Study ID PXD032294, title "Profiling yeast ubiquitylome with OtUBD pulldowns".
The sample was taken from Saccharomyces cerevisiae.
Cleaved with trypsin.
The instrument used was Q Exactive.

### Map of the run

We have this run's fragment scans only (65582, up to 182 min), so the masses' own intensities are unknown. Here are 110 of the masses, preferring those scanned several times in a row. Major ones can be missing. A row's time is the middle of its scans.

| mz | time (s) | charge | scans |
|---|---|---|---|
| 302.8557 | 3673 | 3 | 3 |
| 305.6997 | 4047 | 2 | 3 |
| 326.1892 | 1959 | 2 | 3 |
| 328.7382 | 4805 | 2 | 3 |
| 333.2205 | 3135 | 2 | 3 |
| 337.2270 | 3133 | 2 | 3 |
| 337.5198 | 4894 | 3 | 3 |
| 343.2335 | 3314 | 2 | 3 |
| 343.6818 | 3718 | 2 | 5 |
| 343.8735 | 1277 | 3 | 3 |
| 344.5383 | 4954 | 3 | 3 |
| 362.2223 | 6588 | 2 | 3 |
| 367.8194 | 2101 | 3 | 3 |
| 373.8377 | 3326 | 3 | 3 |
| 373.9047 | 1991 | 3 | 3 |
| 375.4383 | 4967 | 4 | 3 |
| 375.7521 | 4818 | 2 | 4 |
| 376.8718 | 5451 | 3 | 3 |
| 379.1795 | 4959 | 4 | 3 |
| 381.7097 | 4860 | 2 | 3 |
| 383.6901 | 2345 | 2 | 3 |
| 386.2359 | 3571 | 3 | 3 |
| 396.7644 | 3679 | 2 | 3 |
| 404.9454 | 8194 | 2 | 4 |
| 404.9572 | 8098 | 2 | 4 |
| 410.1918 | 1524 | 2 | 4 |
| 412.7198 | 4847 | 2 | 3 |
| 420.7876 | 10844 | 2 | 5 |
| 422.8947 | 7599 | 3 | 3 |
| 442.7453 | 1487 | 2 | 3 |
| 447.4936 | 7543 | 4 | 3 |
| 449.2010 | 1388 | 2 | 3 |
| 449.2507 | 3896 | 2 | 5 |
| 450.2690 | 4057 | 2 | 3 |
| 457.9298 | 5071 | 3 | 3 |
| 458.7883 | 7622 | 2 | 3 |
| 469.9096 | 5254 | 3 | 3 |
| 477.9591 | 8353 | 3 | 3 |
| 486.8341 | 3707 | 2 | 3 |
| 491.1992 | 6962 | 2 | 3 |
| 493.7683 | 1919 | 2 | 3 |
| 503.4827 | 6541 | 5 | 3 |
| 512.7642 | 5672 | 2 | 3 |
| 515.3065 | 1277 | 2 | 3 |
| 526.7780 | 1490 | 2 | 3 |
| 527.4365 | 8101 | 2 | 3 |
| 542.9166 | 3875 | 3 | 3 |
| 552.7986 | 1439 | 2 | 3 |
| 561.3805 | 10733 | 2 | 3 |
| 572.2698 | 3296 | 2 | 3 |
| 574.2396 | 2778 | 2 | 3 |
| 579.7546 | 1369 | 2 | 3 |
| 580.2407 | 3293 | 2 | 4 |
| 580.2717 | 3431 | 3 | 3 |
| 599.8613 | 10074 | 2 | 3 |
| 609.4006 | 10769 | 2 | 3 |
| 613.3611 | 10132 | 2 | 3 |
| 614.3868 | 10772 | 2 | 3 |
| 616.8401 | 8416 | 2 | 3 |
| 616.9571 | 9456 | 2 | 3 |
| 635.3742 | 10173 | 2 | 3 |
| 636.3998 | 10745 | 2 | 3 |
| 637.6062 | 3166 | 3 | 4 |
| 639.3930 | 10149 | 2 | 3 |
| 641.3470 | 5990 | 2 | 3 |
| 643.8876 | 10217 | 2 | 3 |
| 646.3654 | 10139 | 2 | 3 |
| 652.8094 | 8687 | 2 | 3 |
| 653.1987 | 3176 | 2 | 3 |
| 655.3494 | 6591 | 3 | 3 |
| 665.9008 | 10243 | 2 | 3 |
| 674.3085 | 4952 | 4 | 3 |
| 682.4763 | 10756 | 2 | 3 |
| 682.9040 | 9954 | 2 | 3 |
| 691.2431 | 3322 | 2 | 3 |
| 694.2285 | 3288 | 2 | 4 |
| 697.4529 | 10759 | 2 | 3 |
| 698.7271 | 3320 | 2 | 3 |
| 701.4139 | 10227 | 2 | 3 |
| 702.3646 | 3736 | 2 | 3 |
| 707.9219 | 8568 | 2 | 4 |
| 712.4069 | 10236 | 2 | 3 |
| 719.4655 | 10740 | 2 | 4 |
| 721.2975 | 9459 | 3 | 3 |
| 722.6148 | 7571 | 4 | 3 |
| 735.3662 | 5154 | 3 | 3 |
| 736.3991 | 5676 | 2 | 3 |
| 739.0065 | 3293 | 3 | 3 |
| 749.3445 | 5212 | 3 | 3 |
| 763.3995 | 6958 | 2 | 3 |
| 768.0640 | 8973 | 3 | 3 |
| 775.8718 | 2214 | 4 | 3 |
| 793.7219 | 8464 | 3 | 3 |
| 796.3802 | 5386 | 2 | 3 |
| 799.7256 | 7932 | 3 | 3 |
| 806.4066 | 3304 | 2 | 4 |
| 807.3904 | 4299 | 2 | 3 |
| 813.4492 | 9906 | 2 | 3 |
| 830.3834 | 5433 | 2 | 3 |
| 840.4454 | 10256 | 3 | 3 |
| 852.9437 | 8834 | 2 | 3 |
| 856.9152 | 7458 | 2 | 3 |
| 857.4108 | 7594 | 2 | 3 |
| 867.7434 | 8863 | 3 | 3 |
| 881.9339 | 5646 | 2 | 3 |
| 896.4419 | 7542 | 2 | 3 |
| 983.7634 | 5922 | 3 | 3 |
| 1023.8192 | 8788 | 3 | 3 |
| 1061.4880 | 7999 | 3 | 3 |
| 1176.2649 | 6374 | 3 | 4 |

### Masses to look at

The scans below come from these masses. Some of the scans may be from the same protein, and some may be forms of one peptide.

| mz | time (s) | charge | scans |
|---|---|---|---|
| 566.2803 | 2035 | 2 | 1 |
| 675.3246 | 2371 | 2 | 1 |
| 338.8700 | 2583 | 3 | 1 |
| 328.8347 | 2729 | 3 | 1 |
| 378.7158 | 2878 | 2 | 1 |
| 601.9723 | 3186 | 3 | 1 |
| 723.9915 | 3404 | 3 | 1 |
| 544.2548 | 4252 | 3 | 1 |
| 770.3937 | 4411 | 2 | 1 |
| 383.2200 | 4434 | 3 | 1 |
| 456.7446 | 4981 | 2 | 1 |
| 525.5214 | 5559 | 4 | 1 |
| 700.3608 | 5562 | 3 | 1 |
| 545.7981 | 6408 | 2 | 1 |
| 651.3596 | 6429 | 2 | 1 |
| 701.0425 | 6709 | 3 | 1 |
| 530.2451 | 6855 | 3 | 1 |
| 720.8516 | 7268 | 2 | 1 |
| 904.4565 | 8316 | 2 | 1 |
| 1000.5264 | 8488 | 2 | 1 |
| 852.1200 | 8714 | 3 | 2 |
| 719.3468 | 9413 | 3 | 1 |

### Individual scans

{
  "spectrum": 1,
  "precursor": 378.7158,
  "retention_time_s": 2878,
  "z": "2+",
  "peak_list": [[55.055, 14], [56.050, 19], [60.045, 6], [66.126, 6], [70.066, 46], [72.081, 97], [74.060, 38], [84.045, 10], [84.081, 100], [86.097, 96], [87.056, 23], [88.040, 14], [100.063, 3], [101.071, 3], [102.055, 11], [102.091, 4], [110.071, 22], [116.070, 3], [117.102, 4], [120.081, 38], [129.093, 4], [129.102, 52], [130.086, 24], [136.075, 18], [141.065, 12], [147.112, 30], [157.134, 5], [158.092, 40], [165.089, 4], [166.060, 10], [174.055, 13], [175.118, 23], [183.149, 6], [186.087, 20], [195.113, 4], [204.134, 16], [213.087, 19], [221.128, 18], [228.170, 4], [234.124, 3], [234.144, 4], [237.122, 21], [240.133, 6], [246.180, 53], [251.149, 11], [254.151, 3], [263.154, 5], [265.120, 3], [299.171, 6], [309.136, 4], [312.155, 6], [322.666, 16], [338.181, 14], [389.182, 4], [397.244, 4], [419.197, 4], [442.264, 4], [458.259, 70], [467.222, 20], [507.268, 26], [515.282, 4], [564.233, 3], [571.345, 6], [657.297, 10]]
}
Fragment annotation:
y1 +K 147.112
y2 +V 246.180
y4 +PD 458.259
y5 +L 571.345
b2 +NA 186.087
b3 +L 299.171
y1-H2O 129.102
y1-NH3 130.086
y2-H2O 228.170
a1 87.056
a2 158.092
int(PD) 213.087
int(PDV) 312.155
immonium P 70.066
immonium V 72.081
immonium K-NH3 84.081
immonium L/I 86.097
immonium D 88.040
Match: NALPDVK - 85%
From: Very long-chain fatty acid transport protein (FAT1, P38225)

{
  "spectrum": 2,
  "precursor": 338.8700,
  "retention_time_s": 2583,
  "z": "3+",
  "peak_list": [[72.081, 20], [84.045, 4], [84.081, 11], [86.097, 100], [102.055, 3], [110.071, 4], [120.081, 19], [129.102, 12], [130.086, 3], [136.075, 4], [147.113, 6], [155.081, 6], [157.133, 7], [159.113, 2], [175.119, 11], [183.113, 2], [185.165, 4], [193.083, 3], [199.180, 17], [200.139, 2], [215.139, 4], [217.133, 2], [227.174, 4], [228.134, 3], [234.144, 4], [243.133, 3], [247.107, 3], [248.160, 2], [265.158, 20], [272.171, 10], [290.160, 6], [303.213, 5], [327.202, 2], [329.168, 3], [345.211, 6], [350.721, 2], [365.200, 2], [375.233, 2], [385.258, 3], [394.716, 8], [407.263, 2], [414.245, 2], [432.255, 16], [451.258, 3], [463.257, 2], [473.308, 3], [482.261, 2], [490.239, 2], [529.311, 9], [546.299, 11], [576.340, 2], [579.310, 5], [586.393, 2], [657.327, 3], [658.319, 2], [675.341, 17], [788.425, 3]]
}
Fragment annotation:
y1 +R 175.119
y2 +K 303.213
y3 +E 432.255
y4 +N 546.299
y5 +E 675.341
y6 +L 788.425
y6²⁺ 394.716
y7²⁺ +L 451.258
b2 +IL 227.174
y3-H2O 414.245
y5-H2O 657.327
y5-NH3 658.319
y5-H2O²⁺ 329.168
a2 199.180
int(LE-CO) 215.139
int(LE) 243.133
immonium E-H2O 84.045
immonium K-NH3 84.081
immonium L/I 86.097
immonium E 102.055
Match: ILLENEKR - 99%
From: Intermembrane lipid transfer protein VPS13 (VPS13, Q07878)

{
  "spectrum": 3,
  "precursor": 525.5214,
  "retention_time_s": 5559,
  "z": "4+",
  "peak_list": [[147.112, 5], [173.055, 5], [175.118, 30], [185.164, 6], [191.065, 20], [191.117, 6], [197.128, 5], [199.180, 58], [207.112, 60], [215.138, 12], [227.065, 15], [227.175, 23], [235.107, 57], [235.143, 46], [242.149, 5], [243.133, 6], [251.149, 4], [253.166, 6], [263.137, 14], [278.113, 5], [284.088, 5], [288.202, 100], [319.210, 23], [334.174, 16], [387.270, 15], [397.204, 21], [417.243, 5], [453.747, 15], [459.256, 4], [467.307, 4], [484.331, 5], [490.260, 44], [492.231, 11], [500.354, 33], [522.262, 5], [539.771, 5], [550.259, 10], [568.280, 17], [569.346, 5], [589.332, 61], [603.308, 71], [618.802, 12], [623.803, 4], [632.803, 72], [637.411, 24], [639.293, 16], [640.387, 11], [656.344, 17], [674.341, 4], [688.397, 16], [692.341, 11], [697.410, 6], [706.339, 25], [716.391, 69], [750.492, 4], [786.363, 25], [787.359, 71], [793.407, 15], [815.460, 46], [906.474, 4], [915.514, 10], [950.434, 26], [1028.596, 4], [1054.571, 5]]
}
Fragment annotation:
y1 +R 175.118
y2 +L 288.202
y4 +SD 490.260
y5 +V 589.332
y6 +V 688.397
b6 656.344
b7 +H 793.407
b7²⁺ 397.204
b8²⁺ +L 453.747
b10²⁺ +GD 539.771
b11²⁺ +G 568.280
b12²⁺ +E 632.803
b13²⁺ +F 706.339
b12-H2O²⁺ 623.803
Match: RVGNTQHLGDGEFVVSDLR - 99%
From: Broad-specificity phosphatase YOR283W (YOR283W, Q12040)

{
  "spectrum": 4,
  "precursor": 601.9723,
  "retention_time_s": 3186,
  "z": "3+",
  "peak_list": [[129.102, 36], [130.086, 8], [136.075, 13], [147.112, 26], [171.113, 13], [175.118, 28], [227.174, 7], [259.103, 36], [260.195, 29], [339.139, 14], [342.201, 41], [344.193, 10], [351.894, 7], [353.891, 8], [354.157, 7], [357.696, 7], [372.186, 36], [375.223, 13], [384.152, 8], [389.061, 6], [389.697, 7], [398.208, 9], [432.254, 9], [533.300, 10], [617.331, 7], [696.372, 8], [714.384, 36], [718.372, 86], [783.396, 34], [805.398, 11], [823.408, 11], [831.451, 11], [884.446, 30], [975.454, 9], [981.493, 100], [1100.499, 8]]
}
Fragment annotation:
y1 +R 175.118
y4 +SGL 432.254
y5 +T 533.300
y6 +Y 696.372
y7 +S 783.396
y8 +T 884.446
y9 +P 981.493
b7 823.408
b6-NH3²⁺ 354.157
b7-H2O 805.398
int(SKQ) 344.193
immonium Y 136.075
Match: HSKQENVPTSYTSGLR - 90%
From: Broad-specificity phosphatase YOR283W (YOR283W, Q12040)

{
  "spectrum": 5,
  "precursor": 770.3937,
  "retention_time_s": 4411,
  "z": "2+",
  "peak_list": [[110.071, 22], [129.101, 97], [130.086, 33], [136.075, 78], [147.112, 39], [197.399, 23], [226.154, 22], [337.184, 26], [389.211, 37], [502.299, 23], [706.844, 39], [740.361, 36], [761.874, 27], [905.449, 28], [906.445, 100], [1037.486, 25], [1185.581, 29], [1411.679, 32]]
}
Fragment annotation:
y1 +K 147.112
y4 +GNA 389.211
y5 +L 502.299
y11 1185.581
y13 +PE 1411.679
b2 +KP 226.154
y1-H2O 129.101
y1-NH3 130.086
b3-H2O 337.184
prec-NH3²⁺ 761.874
immonium Y 136.075
Match: KPETSFQGYLGNAK - 90%
From: Very long-chain fatty acid transport protein (FAT1, P38225)

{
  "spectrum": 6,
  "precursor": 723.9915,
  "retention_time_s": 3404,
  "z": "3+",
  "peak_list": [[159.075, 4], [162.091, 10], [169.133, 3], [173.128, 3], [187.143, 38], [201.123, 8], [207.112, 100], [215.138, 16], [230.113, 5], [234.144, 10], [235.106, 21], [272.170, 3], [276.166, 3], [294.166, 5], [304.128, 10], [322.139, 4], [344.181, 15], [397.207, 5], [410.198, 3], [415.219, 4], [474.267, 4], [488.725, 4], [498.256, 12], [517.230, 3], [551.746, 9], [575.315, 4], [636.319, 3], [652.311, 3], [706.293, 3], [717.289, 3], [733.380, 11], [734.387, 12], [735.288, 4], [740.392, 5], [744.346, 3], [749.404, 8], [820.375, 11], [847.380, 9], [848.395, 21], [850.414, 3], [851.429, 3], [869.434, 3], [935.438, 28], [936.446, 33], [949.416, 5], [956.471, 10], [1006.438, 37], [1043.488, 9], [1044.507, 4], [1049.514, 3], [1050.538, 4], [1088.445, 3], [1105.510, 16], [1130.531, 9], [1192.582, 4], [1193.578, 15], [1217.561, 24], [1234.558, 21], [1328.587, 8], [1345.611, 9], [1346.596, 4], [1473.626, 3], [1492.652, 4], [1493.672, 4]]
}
Fragment annotation:
y2 +SK 234.144
y3 +Y 397.207
y4 +T 498.256
y5 +K(glut) 740.392
y6 +E 869.434
y7 +S 956.471
y8 +S 1043.488
y9 +S 1130.531
y10 +S 1217.561
y11 +Q 1345.611
y12 +F 1492.652
b2 +SF 235.106
b3 +S 322.139
y6-H2O 851.429
y11-NH3 1328.587
b3-H2O 304.128
a2 207.112
Match: SFSAGNNFQSSSSEK(glut)TYSK - 90%
From: Leu/Val/Ile amino-acid permease (BAP2, P38084)

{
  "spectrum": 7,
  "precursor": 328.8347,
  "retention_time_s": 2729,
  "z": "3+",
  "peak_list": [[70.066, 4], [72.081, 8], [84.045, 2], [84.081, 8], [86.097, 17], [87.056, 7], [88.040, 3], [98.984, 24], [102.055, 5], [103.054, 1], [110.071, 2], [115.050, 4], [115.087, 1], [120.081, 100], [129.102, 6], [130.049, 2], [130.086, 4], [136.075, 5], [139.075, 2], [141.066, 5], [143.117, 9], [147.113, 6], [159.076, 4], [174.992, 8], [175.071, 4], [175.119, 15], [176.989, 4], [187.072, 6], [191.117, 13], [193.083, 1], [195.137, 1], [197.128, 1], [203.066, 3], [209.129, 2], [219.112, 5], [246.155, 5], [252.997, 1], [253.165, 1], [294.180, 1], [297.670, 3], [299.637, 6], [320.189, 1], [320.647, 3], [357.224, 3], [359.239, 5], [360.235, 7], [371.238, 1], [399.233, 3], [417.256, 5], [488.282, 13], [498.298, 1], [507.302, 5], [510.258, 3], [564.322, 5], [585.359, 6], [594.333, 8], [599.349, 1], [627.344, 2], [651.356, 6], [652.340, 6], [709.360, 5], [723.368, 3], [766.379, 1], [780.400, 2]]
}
Fragment annotation:
y1 +R 175.119
y2 +K(gg) 417.256
y2²⁺ 209.129
y3 +F 564.322
y4 +S 651.356
y5 +D 766.379
b2 +FA 219.112
a2 191.117
immonium D 88.040
immonium F 120.081
Match: FADSFK(gg)R - 75%
From: Leu/Val/Ile amino-acid permease (BAP2, P38084), if the peptide is right

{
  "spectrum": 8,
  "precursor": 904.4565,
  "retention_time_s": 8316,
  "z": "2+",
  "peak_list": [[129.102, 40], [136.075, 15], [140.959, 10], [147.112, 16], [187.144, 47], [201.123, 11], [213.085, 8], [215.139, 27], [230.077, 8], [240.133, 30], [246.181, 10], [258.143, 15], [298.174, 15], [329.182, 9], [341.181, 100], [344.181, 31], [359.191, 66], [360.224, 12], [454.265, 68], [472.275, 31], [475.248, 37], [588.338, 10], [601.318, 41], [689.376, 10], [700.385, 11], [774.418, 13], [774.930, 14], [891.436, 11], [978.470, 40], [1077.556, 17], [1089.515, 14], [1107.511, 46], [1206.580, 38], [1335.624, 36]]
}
Fragment annotation: none
Match: no reliable match

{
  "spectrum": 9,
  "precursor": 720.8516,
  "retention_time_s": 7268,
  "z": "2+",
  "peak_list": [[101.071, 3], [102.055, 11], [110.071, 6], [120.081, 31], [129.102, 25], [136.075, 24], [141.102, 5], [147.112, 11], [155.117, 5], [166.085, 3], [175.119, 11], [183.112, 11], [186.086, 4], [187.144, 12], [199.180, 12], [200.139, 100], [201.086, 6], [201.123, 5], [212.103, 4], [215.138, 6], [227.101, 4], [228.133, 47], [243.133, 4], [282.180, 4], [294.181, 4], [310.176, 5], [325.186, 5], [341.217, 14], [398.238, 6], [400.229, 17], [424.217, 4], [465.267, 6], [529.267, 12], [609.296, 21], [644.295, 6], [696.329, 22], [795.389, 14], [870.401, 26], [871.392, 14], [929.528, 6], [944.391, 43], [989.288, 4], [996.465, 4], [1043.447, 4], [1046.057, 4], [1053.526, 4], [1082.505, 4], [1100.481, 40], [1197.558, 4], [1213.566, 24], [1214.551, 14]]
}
Fragment annotation:
y1 +K 147.112
y2 +Y 310.176
y3 +N 424.217
y5 +GQ 609.296
y6 +S 696.329
y7 +V 795.389
y8 +C(mmts) 944.391
y10 +GV 1100.481
y11 +L 1213.566
b2 +NI 228.133
b3 +L 341.217
b4 +G 398.238
y1-H2O 129.102
a2 200.139
int(GQ) 186.086
immonium Q 101.071
immonium Y 136.075
Match: NILGVC(mmts)VSGQNYK - 99%
From: Intermembrane lipid transfer protein VPS13 (VPS13, Q07878)

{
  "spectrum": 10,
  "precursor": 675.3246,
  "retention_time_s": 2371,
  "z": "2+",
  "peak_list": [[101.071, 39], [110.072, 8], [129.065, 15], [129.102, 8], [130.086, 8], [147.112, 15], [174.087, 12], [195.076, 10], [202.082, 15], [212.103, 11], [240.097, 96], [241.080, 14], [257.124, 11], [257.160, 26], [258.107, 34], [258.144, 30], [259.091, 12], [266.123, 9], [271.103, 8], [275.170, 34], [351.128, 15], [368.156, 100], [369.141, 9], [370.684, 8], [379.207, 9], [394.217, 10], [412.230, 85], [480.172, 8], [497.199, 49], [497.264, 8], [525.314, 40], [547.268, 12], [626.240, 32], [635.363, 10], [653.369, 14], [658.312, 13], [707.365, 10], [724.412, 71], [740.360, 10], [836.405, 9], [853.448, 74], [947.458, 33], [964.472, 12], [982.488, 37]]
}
Fragment annotation:
y1 +K 147.112
y2 +Q 275.170
y3 +H 412.230
y4 +L 525.314
y5 +Q 653.369
y6 +A 724.412
y7 +E 853.448
y8 +E 982.488
b2 +(pyro)-QQ 240.097
b3 +Q 368.156
b4 +E 497.199
b5 +E 626.240
y1-H2O 129.102
y1-NH3 130.086
y2-H2O 257.160
y2-NH3 258.144
y3-H2O 394.217
y8-H2O 964.472
y9-NH3²⁺ 547.268
b3-NH3 351.128
b4-NH3 480.172
a2 212.103
int(EE-H2O) 241.080
int(QQ) 257.124
int(QE) 258.107
int(EE) 259.091
int(HQ) 266.123
int(QLH) 379.207
immonium Q 101.071
immonium H 110.072
Match: (pyro)-QQQEEAQLHQK - 99%
From: Epsin-2 (ENT2, Q05785)

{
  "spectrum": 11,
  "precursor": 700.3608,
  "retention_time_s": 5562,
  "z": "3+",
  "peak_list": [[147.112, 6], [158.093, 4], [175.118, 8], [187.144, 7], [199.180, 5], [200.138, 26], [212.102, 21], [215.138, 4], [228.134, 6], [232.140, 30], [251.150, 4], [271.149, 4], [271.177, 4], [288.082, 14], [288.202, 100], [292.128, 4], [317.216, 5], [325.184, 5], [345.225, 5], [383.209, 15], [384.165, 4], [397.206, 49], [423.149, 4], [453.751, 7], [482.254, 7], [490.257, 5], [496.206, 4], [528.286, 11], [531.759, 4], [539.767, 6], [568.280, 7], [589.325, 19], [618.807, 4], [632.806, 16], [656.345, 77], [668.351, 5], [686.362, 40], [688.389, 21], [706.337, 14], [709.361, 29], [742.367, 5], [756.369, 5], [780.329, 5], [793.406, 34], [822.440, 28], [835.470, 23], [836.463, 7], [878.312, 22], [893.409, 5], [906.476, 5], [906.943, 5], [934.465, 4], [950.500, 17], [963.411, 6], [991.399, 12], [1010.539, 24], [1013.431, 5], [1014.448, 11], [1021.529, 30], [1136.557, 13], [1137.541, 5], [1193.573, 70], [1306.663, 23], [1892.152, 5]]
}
Same neutral mass as scan 3, at another charge and at about the same time. The peaks in common include that scan's b11²⁺, b12²⁺, b13²⁺, y1, y2, y4, y5 and y6.
Fragment annotation:
y1 +R 175.118
y2 +L 288.202
y4 +SD 490.257
y5 +V 589.325
y6 +V 688.389
y7 +F 835.470
y9 +GE 1021.529
y10 +D 1136.557
y11 +G 1193.573
y12 +L 1306.663
b5 528.286
b6 +Q 656.345
b7 +H 793.406
b7²⁺ 397.206
b8 +L 906.476
b8²⁺ 453.751
b9²⁺ +G 482.254
b10²⁺ +D 539.767
b11²⁺ +G 568.280
b12²⁺ +E 632.806
b13²⁺ +F 706.337
y1-NH3 158.093
y2-NH3 271.177
int(HL) 251.150
Match: RVGNTQHLGDGEFVVSDLR - 99%
From: Broad-specificity phosphatase YOR283W (YOR283W, Q12040)
Likely co-fragmented peptide: GDDYQINSYLGR, charge 2, m/z 700.83; its peaks: y2 232.140, b3 288.082, y3 345.225, y6 709.361, y7 822.440, y8 950.500

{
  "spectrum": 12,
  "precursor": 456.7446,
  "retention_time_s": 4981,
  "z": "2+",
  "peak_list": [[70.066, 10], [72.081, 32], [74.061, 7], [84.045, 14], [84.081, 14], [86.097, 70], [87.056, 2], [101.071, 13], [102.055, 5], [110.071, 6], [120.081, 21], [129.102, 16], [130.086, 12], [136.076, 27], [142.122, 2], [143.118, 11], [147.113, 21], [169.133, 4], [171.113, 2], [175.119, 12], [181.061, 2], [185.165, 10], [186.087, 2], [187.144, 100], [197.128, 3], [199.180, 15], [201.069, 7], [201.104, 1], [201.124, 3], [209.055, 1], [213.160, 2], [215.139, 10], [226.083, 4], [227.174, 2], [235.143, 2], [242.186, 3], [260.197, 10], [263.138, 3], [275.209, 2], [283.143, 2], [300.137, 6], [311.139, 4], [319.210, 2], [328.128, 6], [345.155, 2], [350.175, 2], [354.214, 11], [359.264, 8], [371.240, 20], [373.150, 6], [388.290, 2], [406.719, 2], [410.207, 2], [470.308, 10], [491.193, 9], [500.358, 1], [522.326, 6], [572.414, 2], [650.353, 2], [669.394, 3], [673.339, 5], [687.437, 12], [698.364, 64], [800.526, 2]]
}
Fragment annotation:
y1 +K 147.113
y2 +I 260.197
y3 +V 359.264
y4 +Y 522.326
y5 +F 669.394
y1-H2O 129.102
y1-NH3 130.086
y2-H2O 242.186
b2-H2O 226.083
b3-H2O 373.150
a1 102.055
int(FYV) 410.207
immonium V 72.081
immonium E-H2O 84.045
immonium K-NH3 84.081
immonium L/I 86.097
immonium N 87.056
immonium F 120.081
immonium Y 136.076
Match: ENFYVIK - 98%
From: Epsin-2 (ENT2, Q05785)

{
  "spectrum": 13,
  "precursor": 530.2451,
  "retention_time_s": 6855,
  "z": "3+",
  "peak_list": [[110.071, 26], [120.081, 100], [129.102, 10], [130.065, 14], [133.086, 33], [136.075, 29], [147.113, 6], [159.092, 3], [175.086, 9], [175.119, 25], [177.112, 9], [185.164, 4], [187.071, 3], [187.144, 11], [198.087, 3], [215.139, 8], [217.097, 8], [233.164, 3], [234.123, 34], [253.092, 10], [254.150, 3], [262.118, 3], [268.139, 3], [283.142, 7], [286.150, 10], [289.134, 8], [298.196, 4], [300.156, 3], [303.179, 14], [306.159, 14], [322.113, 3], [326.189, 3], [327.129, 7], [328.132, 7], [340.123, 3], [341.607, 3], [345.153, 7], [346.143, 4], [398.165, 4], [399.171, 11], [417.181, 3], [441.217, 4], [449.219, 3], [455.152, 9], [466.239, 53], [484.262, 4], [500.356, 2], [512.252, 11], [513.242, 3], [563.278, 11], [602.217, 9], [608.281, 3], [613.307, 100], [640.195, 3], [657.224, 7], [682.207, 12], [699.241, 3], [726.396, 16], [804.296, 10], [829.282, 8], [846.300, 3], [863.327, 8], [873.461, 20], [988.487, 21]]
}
Fragment annotation:
y1 +R 175.119
y2 +Q 303.179
y3 +Y 466.239
y4 +F 613.307
y5 +I 726.396
y6 +F 873.461
y7 +D 988.487
y8²⁺ +H 563.278
b2 +NF 262.118
b7 863.327
y2-NH3 286.150
y3-NH3 449.219
b6-NH3 699.241
b7-NH3 846.300
a2 234.123
int(DH) 253.092
int(SDH-H2O) 322.113
int(SDH) 340.123
int(SDHD) 455.152
int(HDFI) 513.242
immonium H 110.071
immonium F 120.081
immonium Y 136.075
Match: NFSDHDFIFYQR - 99%
From: Intermembrane lipid transfer protein VPS13 (VPS13, Q07878)

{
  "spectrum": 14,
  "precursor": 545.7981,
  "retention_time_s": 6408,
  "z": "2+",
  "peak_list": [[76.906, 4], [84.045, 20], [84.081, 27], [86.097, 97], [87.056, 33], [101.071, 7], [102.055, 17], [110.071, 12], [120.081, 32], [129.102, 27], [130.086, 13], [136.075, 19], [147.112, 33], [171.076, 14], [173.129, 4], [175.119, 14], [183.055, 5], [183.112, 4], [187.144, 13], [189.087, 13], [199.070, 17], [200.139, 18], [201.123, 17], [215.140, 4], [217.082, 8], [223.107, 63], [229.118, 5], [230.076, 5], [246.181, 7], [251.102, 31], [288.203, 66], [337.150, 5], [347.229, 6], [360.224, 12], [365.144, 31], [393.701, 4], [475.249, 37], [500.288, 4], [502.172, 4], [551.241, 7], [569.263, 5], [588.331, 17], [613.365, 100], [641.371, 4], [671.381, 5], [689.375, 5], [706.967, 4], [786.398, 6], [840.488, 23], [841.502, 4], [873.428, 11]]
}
Fragment annotation:
y1 +R 175.119
y2 +I 288.203
y5 +PID 613.365
y7 +NI 840.488
b2 +SY 251.102
b3 +N 365.144
a2 223.107
a3 337.150
int(ID-CO) 201.123
int(ID) 229.118
immonium L/I 86.097
immonium N 87.056
immonium Y 136.075
Match: SYNIPIDIR - 95%
From: Transcription factor tau 131 kDa subunit (TFC4, P33339)

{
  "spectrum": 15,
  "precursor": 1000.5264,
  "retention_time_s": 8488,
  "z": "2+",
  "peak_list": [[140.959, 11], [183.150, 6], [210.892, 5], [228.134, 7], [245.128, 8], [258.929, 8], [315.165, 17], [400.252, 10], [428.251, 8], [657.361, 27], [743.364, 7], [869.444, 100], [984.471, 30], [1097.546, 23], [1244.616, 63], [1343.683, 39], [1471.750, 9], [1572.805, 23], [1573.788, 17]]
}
Fragment annotation:
y8 869.444
y9 +D 984.471
y10 +I 1097.546
y11 +F 1244.616
y13 +QV 1471.750
y14 +T 1572.805
b3 +ISN 315.165
b4 +I 428.251
b6 +TQ 657.361
b12 1343.683
a4 400.252
int(NI) 228.134
Match: ISNITQVFIDPDASNPIR - 99%
From: Very long-chain fatty acid transport protein (FAT1, P38225)

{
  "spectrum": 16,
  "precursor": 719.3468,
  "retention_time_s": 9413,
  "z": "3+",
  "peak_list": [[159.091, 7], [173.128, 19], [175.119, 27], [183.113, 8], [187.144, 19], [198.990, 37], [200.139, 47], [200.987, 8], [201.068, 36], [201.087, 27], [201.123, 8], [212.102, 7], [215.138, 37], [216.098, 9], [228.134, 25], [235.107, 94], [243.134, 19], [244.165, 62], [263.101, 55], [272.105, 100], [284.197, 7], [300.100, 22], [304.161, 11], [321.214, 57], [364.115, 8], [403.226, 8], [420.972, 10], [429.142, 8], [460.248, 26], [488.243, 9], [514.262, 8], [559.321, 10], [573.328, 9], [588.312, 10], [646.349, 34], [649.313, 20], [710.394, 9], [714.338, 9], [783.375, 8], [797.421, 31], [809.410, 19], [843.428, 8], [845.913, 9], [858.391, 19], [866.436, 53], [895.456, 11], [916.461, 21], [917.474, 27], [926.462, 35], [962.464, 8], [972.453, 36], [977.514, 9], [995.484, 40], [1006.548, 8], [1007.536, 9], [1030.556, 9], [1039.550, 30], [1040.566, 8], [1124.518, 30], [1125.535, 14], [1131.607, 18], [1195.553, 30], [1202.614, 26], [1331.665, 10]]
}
Fragment annotation: none
Match: none found

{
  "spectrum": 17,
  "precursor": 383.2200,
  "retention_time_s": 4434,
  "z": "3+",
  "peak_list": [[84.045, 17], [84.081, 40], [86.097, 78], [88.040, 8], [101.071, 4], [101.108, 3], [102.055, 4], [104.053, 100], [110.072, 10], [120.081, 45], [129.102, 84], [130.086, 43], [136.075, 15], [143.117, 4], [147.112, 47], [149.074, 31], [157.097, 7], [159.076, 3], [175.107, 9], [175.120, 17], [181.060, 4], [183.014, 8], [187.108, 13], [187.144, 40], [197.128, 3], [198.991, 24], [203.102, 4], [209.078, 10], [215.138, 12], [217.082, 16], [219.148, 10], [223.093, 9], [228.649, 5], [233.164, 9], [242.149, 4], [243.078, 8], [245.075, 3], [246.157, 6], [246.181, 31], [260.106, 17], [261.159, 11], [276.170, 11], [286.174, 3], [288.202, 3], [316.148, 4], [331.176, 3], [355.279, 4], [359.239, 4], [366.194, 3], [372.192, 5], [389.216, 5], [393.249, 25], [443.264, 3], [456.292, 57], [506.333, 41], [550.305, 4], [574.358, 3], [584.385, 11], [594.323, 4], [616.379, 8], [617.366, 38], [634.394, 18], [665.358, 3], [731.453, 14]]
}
Fragment annotation:
y1 +R 175.120
y2 +A 246.157
y3 +L 359.239
y4 +P 456.292
y4²⁺ 228.649
y5 +K 584.385
y6 +F 731.453
b2 +TT 203.102
a2 175.107
int(TDV) 316.148
immonium K-NH3 84.081
immonium L/I 86.097
immonium D 88.040
immonium K 101.108
immonium F 120.081
Match: TTDVFKPLAR - 99%
From: Transcription factor tau 131 kDa subunit (TFC4, P33339)

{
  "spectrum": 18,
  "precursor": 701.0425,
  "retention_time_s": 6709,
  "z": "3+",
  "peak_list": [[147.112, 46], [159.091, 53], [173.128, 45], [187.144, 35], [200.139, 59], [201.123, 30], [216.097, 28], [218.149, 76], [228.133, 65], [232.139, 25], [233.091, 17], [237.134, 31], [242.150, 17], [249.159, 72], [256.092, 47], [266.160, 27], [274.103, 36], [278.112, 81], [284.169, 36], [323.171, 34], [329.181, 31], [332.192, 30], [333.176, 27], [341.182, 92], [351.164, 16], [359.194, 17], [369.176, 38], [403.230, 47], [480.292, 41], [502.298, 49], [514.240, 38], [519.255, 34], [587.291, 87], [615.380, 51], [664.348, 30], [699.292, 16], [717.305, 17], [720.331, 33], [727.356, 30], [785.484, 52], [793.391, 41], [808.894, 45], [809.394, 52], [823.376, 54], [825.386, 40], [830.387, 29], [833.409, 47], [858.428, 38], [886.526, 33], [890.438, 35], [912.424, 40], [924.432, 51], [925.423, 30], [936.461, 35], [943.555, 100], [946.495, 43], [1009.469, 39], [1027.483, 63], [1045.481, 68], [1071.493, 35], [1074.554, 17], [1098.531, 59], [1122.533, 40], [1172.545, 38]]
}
Fragment annotation:
y1 +K 147.112
y2 +A 218.149
y3 +N 332.192
y4 +A 403.230
y5 +V 502.298
y6 +L 615.380
y8 +GL 785.484
y9 +T 886.526
y10 +G 943.555
b2 +HV 237.134
b6 717.305
b7 +L 830.387
b10 +GTG 1045.481
y2-H2O 200.139
y2-NH3 201.123
b6-H2O 699.292
b10-H2O²⁺ 514.240
int(GTG) 216.097
int(GIG) 228.133
int(LGTG) 329.181
int(SLGT) 359.194
Match: HVVM(ox)M(ox)SLGTGIGTGLLVANAK - 99%
From: Leu/Val/Ile amino-acid permease (BAP2, P38084) (or a close relative)

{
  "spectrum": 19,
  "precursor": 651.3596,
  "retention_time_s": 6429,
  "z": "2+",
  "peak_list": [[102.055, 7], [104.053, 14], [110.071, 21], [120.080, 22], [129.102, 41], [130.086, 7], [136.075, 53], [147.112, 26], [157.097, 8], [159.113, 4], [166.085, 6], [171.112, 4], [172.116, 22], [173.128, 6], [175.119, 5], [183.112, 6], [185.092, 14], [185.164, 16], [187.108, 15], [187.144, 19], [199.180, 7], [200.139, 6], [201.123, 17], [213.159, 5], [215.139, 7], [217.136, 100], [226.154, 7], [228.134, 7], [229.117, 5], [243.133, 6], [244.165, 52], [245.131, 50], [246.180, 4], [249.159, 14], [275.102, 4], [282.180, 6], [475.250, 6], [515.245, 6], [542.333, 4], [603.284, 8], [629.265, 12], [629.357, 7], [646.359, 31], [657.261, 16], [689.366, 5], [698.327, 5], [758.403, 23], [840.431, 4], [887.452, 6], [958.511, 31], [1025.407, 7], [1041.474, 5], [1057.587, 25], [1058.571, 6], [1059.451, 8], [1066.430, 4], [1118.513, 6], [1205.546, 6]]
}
Fragment annotation:
y1 +K 147.112
y2 +P 244.165
y5 +ANI 542.333
y6 +S 629.357
y7 +E 758.403
y9 +SL 958.511
y10 +V 1057.587
b2 +MI 245.131
b10 1058.571
y1-H2O 129.102
y1-NH3 130.086
y2-H2O 226.154
a2 217.136
int(VS-CO) 159.113
int(SL-CO) 173.128
int(SL-H2O) 183.112
int(IV-CO) 185.164
int(VS) 187.108
int(NI-CO) 200.139
int(SL) 201.123
int(IV) 213.159
int(LE-CO) 215.139
int(NI) 228.134
int(LE) 243.133
immonium E 102.055
immonium M 104.053
Match: MIVSLESANIPK - 99%
From: Antagonist of mitotic exit network protein 1 (AMN1, P38285)

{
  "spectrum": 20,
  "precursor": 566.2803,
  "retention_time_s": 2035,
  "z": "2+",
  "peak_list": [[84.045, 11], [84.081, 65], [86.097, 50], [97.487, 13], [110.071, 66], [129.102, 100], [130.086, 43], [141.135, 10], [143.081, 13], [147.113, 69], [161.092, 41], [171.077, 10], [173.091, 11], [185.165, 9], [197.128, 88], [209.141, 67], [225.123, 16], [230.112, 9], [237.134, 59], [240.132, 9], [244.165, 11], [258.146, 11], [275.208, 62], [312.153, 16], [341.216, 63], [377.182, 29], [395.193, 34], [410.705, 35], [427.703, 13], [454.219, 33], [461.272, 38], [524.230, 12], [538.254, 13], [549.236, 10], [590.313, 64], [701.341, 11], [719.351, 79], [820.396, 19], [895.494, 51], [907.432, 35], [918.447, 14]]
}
Fragment annotation:
y1 +K 147.113
y2 +K 275.208
y4 +GE 461.272
y5 +E 590.313
y6 +E 719.351
y7 +T 820.396
y7²⁺ 410.705
y8 +S 907.432
y8²⁺ 454.219
b2 +(pyro)-QI 225.123
b3 +S 312.153
y1-H2O 129.102
y1-NH3 130.086
y6-H2O 701.341
b4-H2O 395.193
b5-H2O 524.230
a1 84.045
a2 197.128
int(EK-H2O) 240.132
int(EK) 258.146
immonium K-NH3 84.081
immonium L/I 86.097
Match: (pyro)-QISTEEGEKK - 99%
From: GTP-binding protein YPT6 (YPT6, Q99260)

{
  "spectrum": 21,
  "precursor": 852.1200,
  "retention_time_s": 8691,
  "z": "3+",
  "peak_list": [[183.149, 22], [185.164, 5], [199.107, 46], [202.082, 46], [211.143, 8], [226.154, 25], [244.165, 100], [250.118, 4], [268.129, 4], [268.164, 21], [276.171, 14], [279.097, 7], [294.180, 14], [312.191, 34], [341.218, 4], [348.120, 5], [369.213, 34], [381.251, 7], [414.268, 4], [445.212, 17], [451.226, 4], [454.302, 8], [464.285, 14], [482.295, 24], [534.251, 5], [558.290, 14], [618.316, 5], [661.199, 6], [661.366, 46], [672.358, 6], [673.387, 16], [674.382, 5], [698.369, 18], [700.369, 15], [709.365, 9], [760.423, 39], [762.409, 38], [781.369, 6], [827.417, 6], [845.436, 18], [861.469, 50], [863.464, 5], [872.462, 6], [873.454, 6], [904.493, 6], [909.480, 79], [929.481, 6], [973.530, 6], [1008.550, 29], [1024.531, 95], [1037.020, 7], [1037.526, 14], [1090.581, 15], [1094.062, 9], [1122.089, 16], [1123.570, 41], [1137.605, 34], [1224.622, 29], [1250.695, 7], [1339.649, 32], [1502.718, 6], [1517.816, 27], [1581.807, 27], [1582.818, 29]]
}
Fragment annotation:
y2 +PK 244.165
y4 +GL 414.268
y7 +GTT 673.387
y8 +S 760.423
y9 +T 861.469
y10 +Y 1024.531
y11 +I 1137.605
y12 +L 1250.695
y15 +PSM(ox) 1581.807
y19²⁺ 1037.020
y21²⁺ +GL 1122.089
b2 +TP 199.107
b3 +L 312.191
b4 +G 369.213
b5 +L 482.295
b7 +TD 698.369
b8 +F 845.436
b9 +K 973.530
b13²⁺ 709.365
y2-H2O 226.154
y15-CH4SO 1517.816
b3-H2O 294.180
b5-H2O 464.285
b8-H2O 827.417
b13-H2O²⁺ 700.369
a4 341.218
a5 454.302
int(PL-CO) 183.149
int(PL) 211.143
int(PLG) 268.164
int(FK) 276.171
int(PLGL) 381.251
int(PSM(ox)L) 445.212
int(PSM(ox)LI) 558.290
y19²⁺ M+1 1037.526
y15 M+1 1582.818
Match: TPLGLTDFKPSM(ox)LIYTSGTTGLPK - 99%
From: Very long-chain fatty acid transport protein (FAT1, P38225)

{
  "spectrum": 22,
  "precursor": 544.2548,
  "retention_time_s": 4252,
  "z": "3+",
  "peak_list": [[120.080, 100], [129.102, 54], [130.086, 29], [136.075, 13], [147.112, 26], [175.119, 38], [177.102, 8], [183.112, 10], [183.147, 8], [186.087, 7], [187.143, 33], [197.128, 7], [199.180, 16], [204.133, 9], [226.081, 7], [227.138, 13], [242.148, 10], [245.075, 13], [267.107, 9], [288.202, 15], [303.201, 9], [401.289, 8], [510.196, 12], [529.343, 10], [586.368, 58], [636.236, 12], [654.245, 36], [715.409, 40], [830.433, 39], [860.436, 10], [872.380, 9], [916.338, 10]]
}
Fragment annotation:
y1 +R 175.119
y2 +I 288.202
y3 +I 401.289
y4 +Q 529.343
y5 +G 586.368
y6 +E 715.409
y7 +D 830.433
b2 +HE 267.107
b4 +NE 510.196
b6 +SG 654.245
b8 +FD 916.338
b6-H2O 636.236
int(GQ) 186.087
int(QI) 242.148
int(DE) 245.075
immonium F 120.080
Match: HENESGFDEGQIIR - 99%
From: Epsin-2 (ENT2, Q05785)

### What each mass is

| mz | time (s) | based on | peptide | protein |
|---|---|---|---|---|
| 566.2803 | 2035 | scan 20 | (pyro)-QISTEEGEKK | YPT6 |
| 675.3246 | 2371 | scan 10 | (pyro)-QQQEEAQLHQK | ENT2 |
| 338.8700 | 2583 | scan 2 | ILLENEKR | VPS13 |
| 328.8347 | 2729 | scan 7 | FADSFK(gg)R (uncertain) | BAP2, if the peptide is right |
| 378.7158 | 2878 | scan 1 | NALPDVK | FAT1 |
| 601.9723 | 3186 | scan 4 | HSKQENVPTSYTSGLR | YOR283W |
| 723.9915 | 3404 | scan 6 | SFSAGNNFQSSSSEK(glut)TYSK | BAP2 |
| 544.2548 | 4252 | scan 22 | HENESGFDEGQIIR | ENT2 |
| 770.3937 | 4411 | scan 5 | KPETSFQGYLGNAK | FAT1 |
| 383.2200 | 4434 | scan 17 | TTDVFKPLAR | TFC4 |
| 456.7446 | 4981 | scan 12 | ENFYVIK | ENT2 |
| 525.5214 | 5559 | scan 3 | RVGNTQHLGDGEFVVSDLR | YOR283W |
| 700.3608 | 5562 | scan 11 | RVGNTQHLGDGEFVVSDLR | YOR283W |
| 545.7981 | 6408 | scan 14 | SYNIPIDIR | TFC4 |
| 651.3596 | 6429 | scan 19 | MIVSLESANIPK | AMN1 |
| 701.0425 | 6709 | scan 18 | HVVM(ox)M(ox)SLGTGIGTGLLVANAK | BAP2 (or a close relative) |
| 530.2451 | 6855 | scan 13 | NFSDHDFIFYQR | VPS13 |
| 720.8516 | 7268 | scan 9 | NILGVC(mmts)VSGQNYK | VPS13 |
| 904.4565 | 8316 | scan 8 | no label | - |
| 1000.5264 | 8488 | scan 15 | ISNITQVFIDPDASNPIR | FAT1 |
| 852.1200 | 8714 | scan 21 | TPLGLTDFKPSM(ox)LIYTSGTTGLPK | FAT1 |
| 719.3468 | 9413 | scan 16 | no label | - |

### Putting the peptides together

- Scans 1, 5, 15 and 21: 4 peptides of Very long-chain fatty acid transport protein (FAT1, P38225). These scans cover residues 182-199, 207-213, 242-265 and 473-486 of its 669 residues.
- Scans 2, 9 and 13: 3 peptides of Intermembrane lipid transfer protein VPS13 (VPS13, Q07878). These scans cover residues 1927-1939, 2236-2243 and 2428-2439 of its 3144 residues.
- Scans 3, 4 and 11: 2 peptides of Broad-specificity phosphatase YOR283W (YOR283W, Q12040). These scans cover residues 86-101 and 210-228 of its 230 residues.
- Scans 6 and 18: 2 peptides of Leu/Val/Ile amino-acid permease (BAP2, P38084). These scans cover residues 24-42 and 99-119 of its 609 residues. 1 of the peptides could also come from a close relative. Scan 7 may belong here too.
- Scans 10, 12 and 22: 3 peptides of Epsin-2 (ENT2, Q05785). These scans cover residues 97-103, 110-123 and 388-398 of its 613 residues.
- Scans 14 and 17: 2 peptides of Transcription factor tau 131 kDa subunit (TFC4, P33339). These scans cover residues 427-435 and 501-510 of its 1025 residues.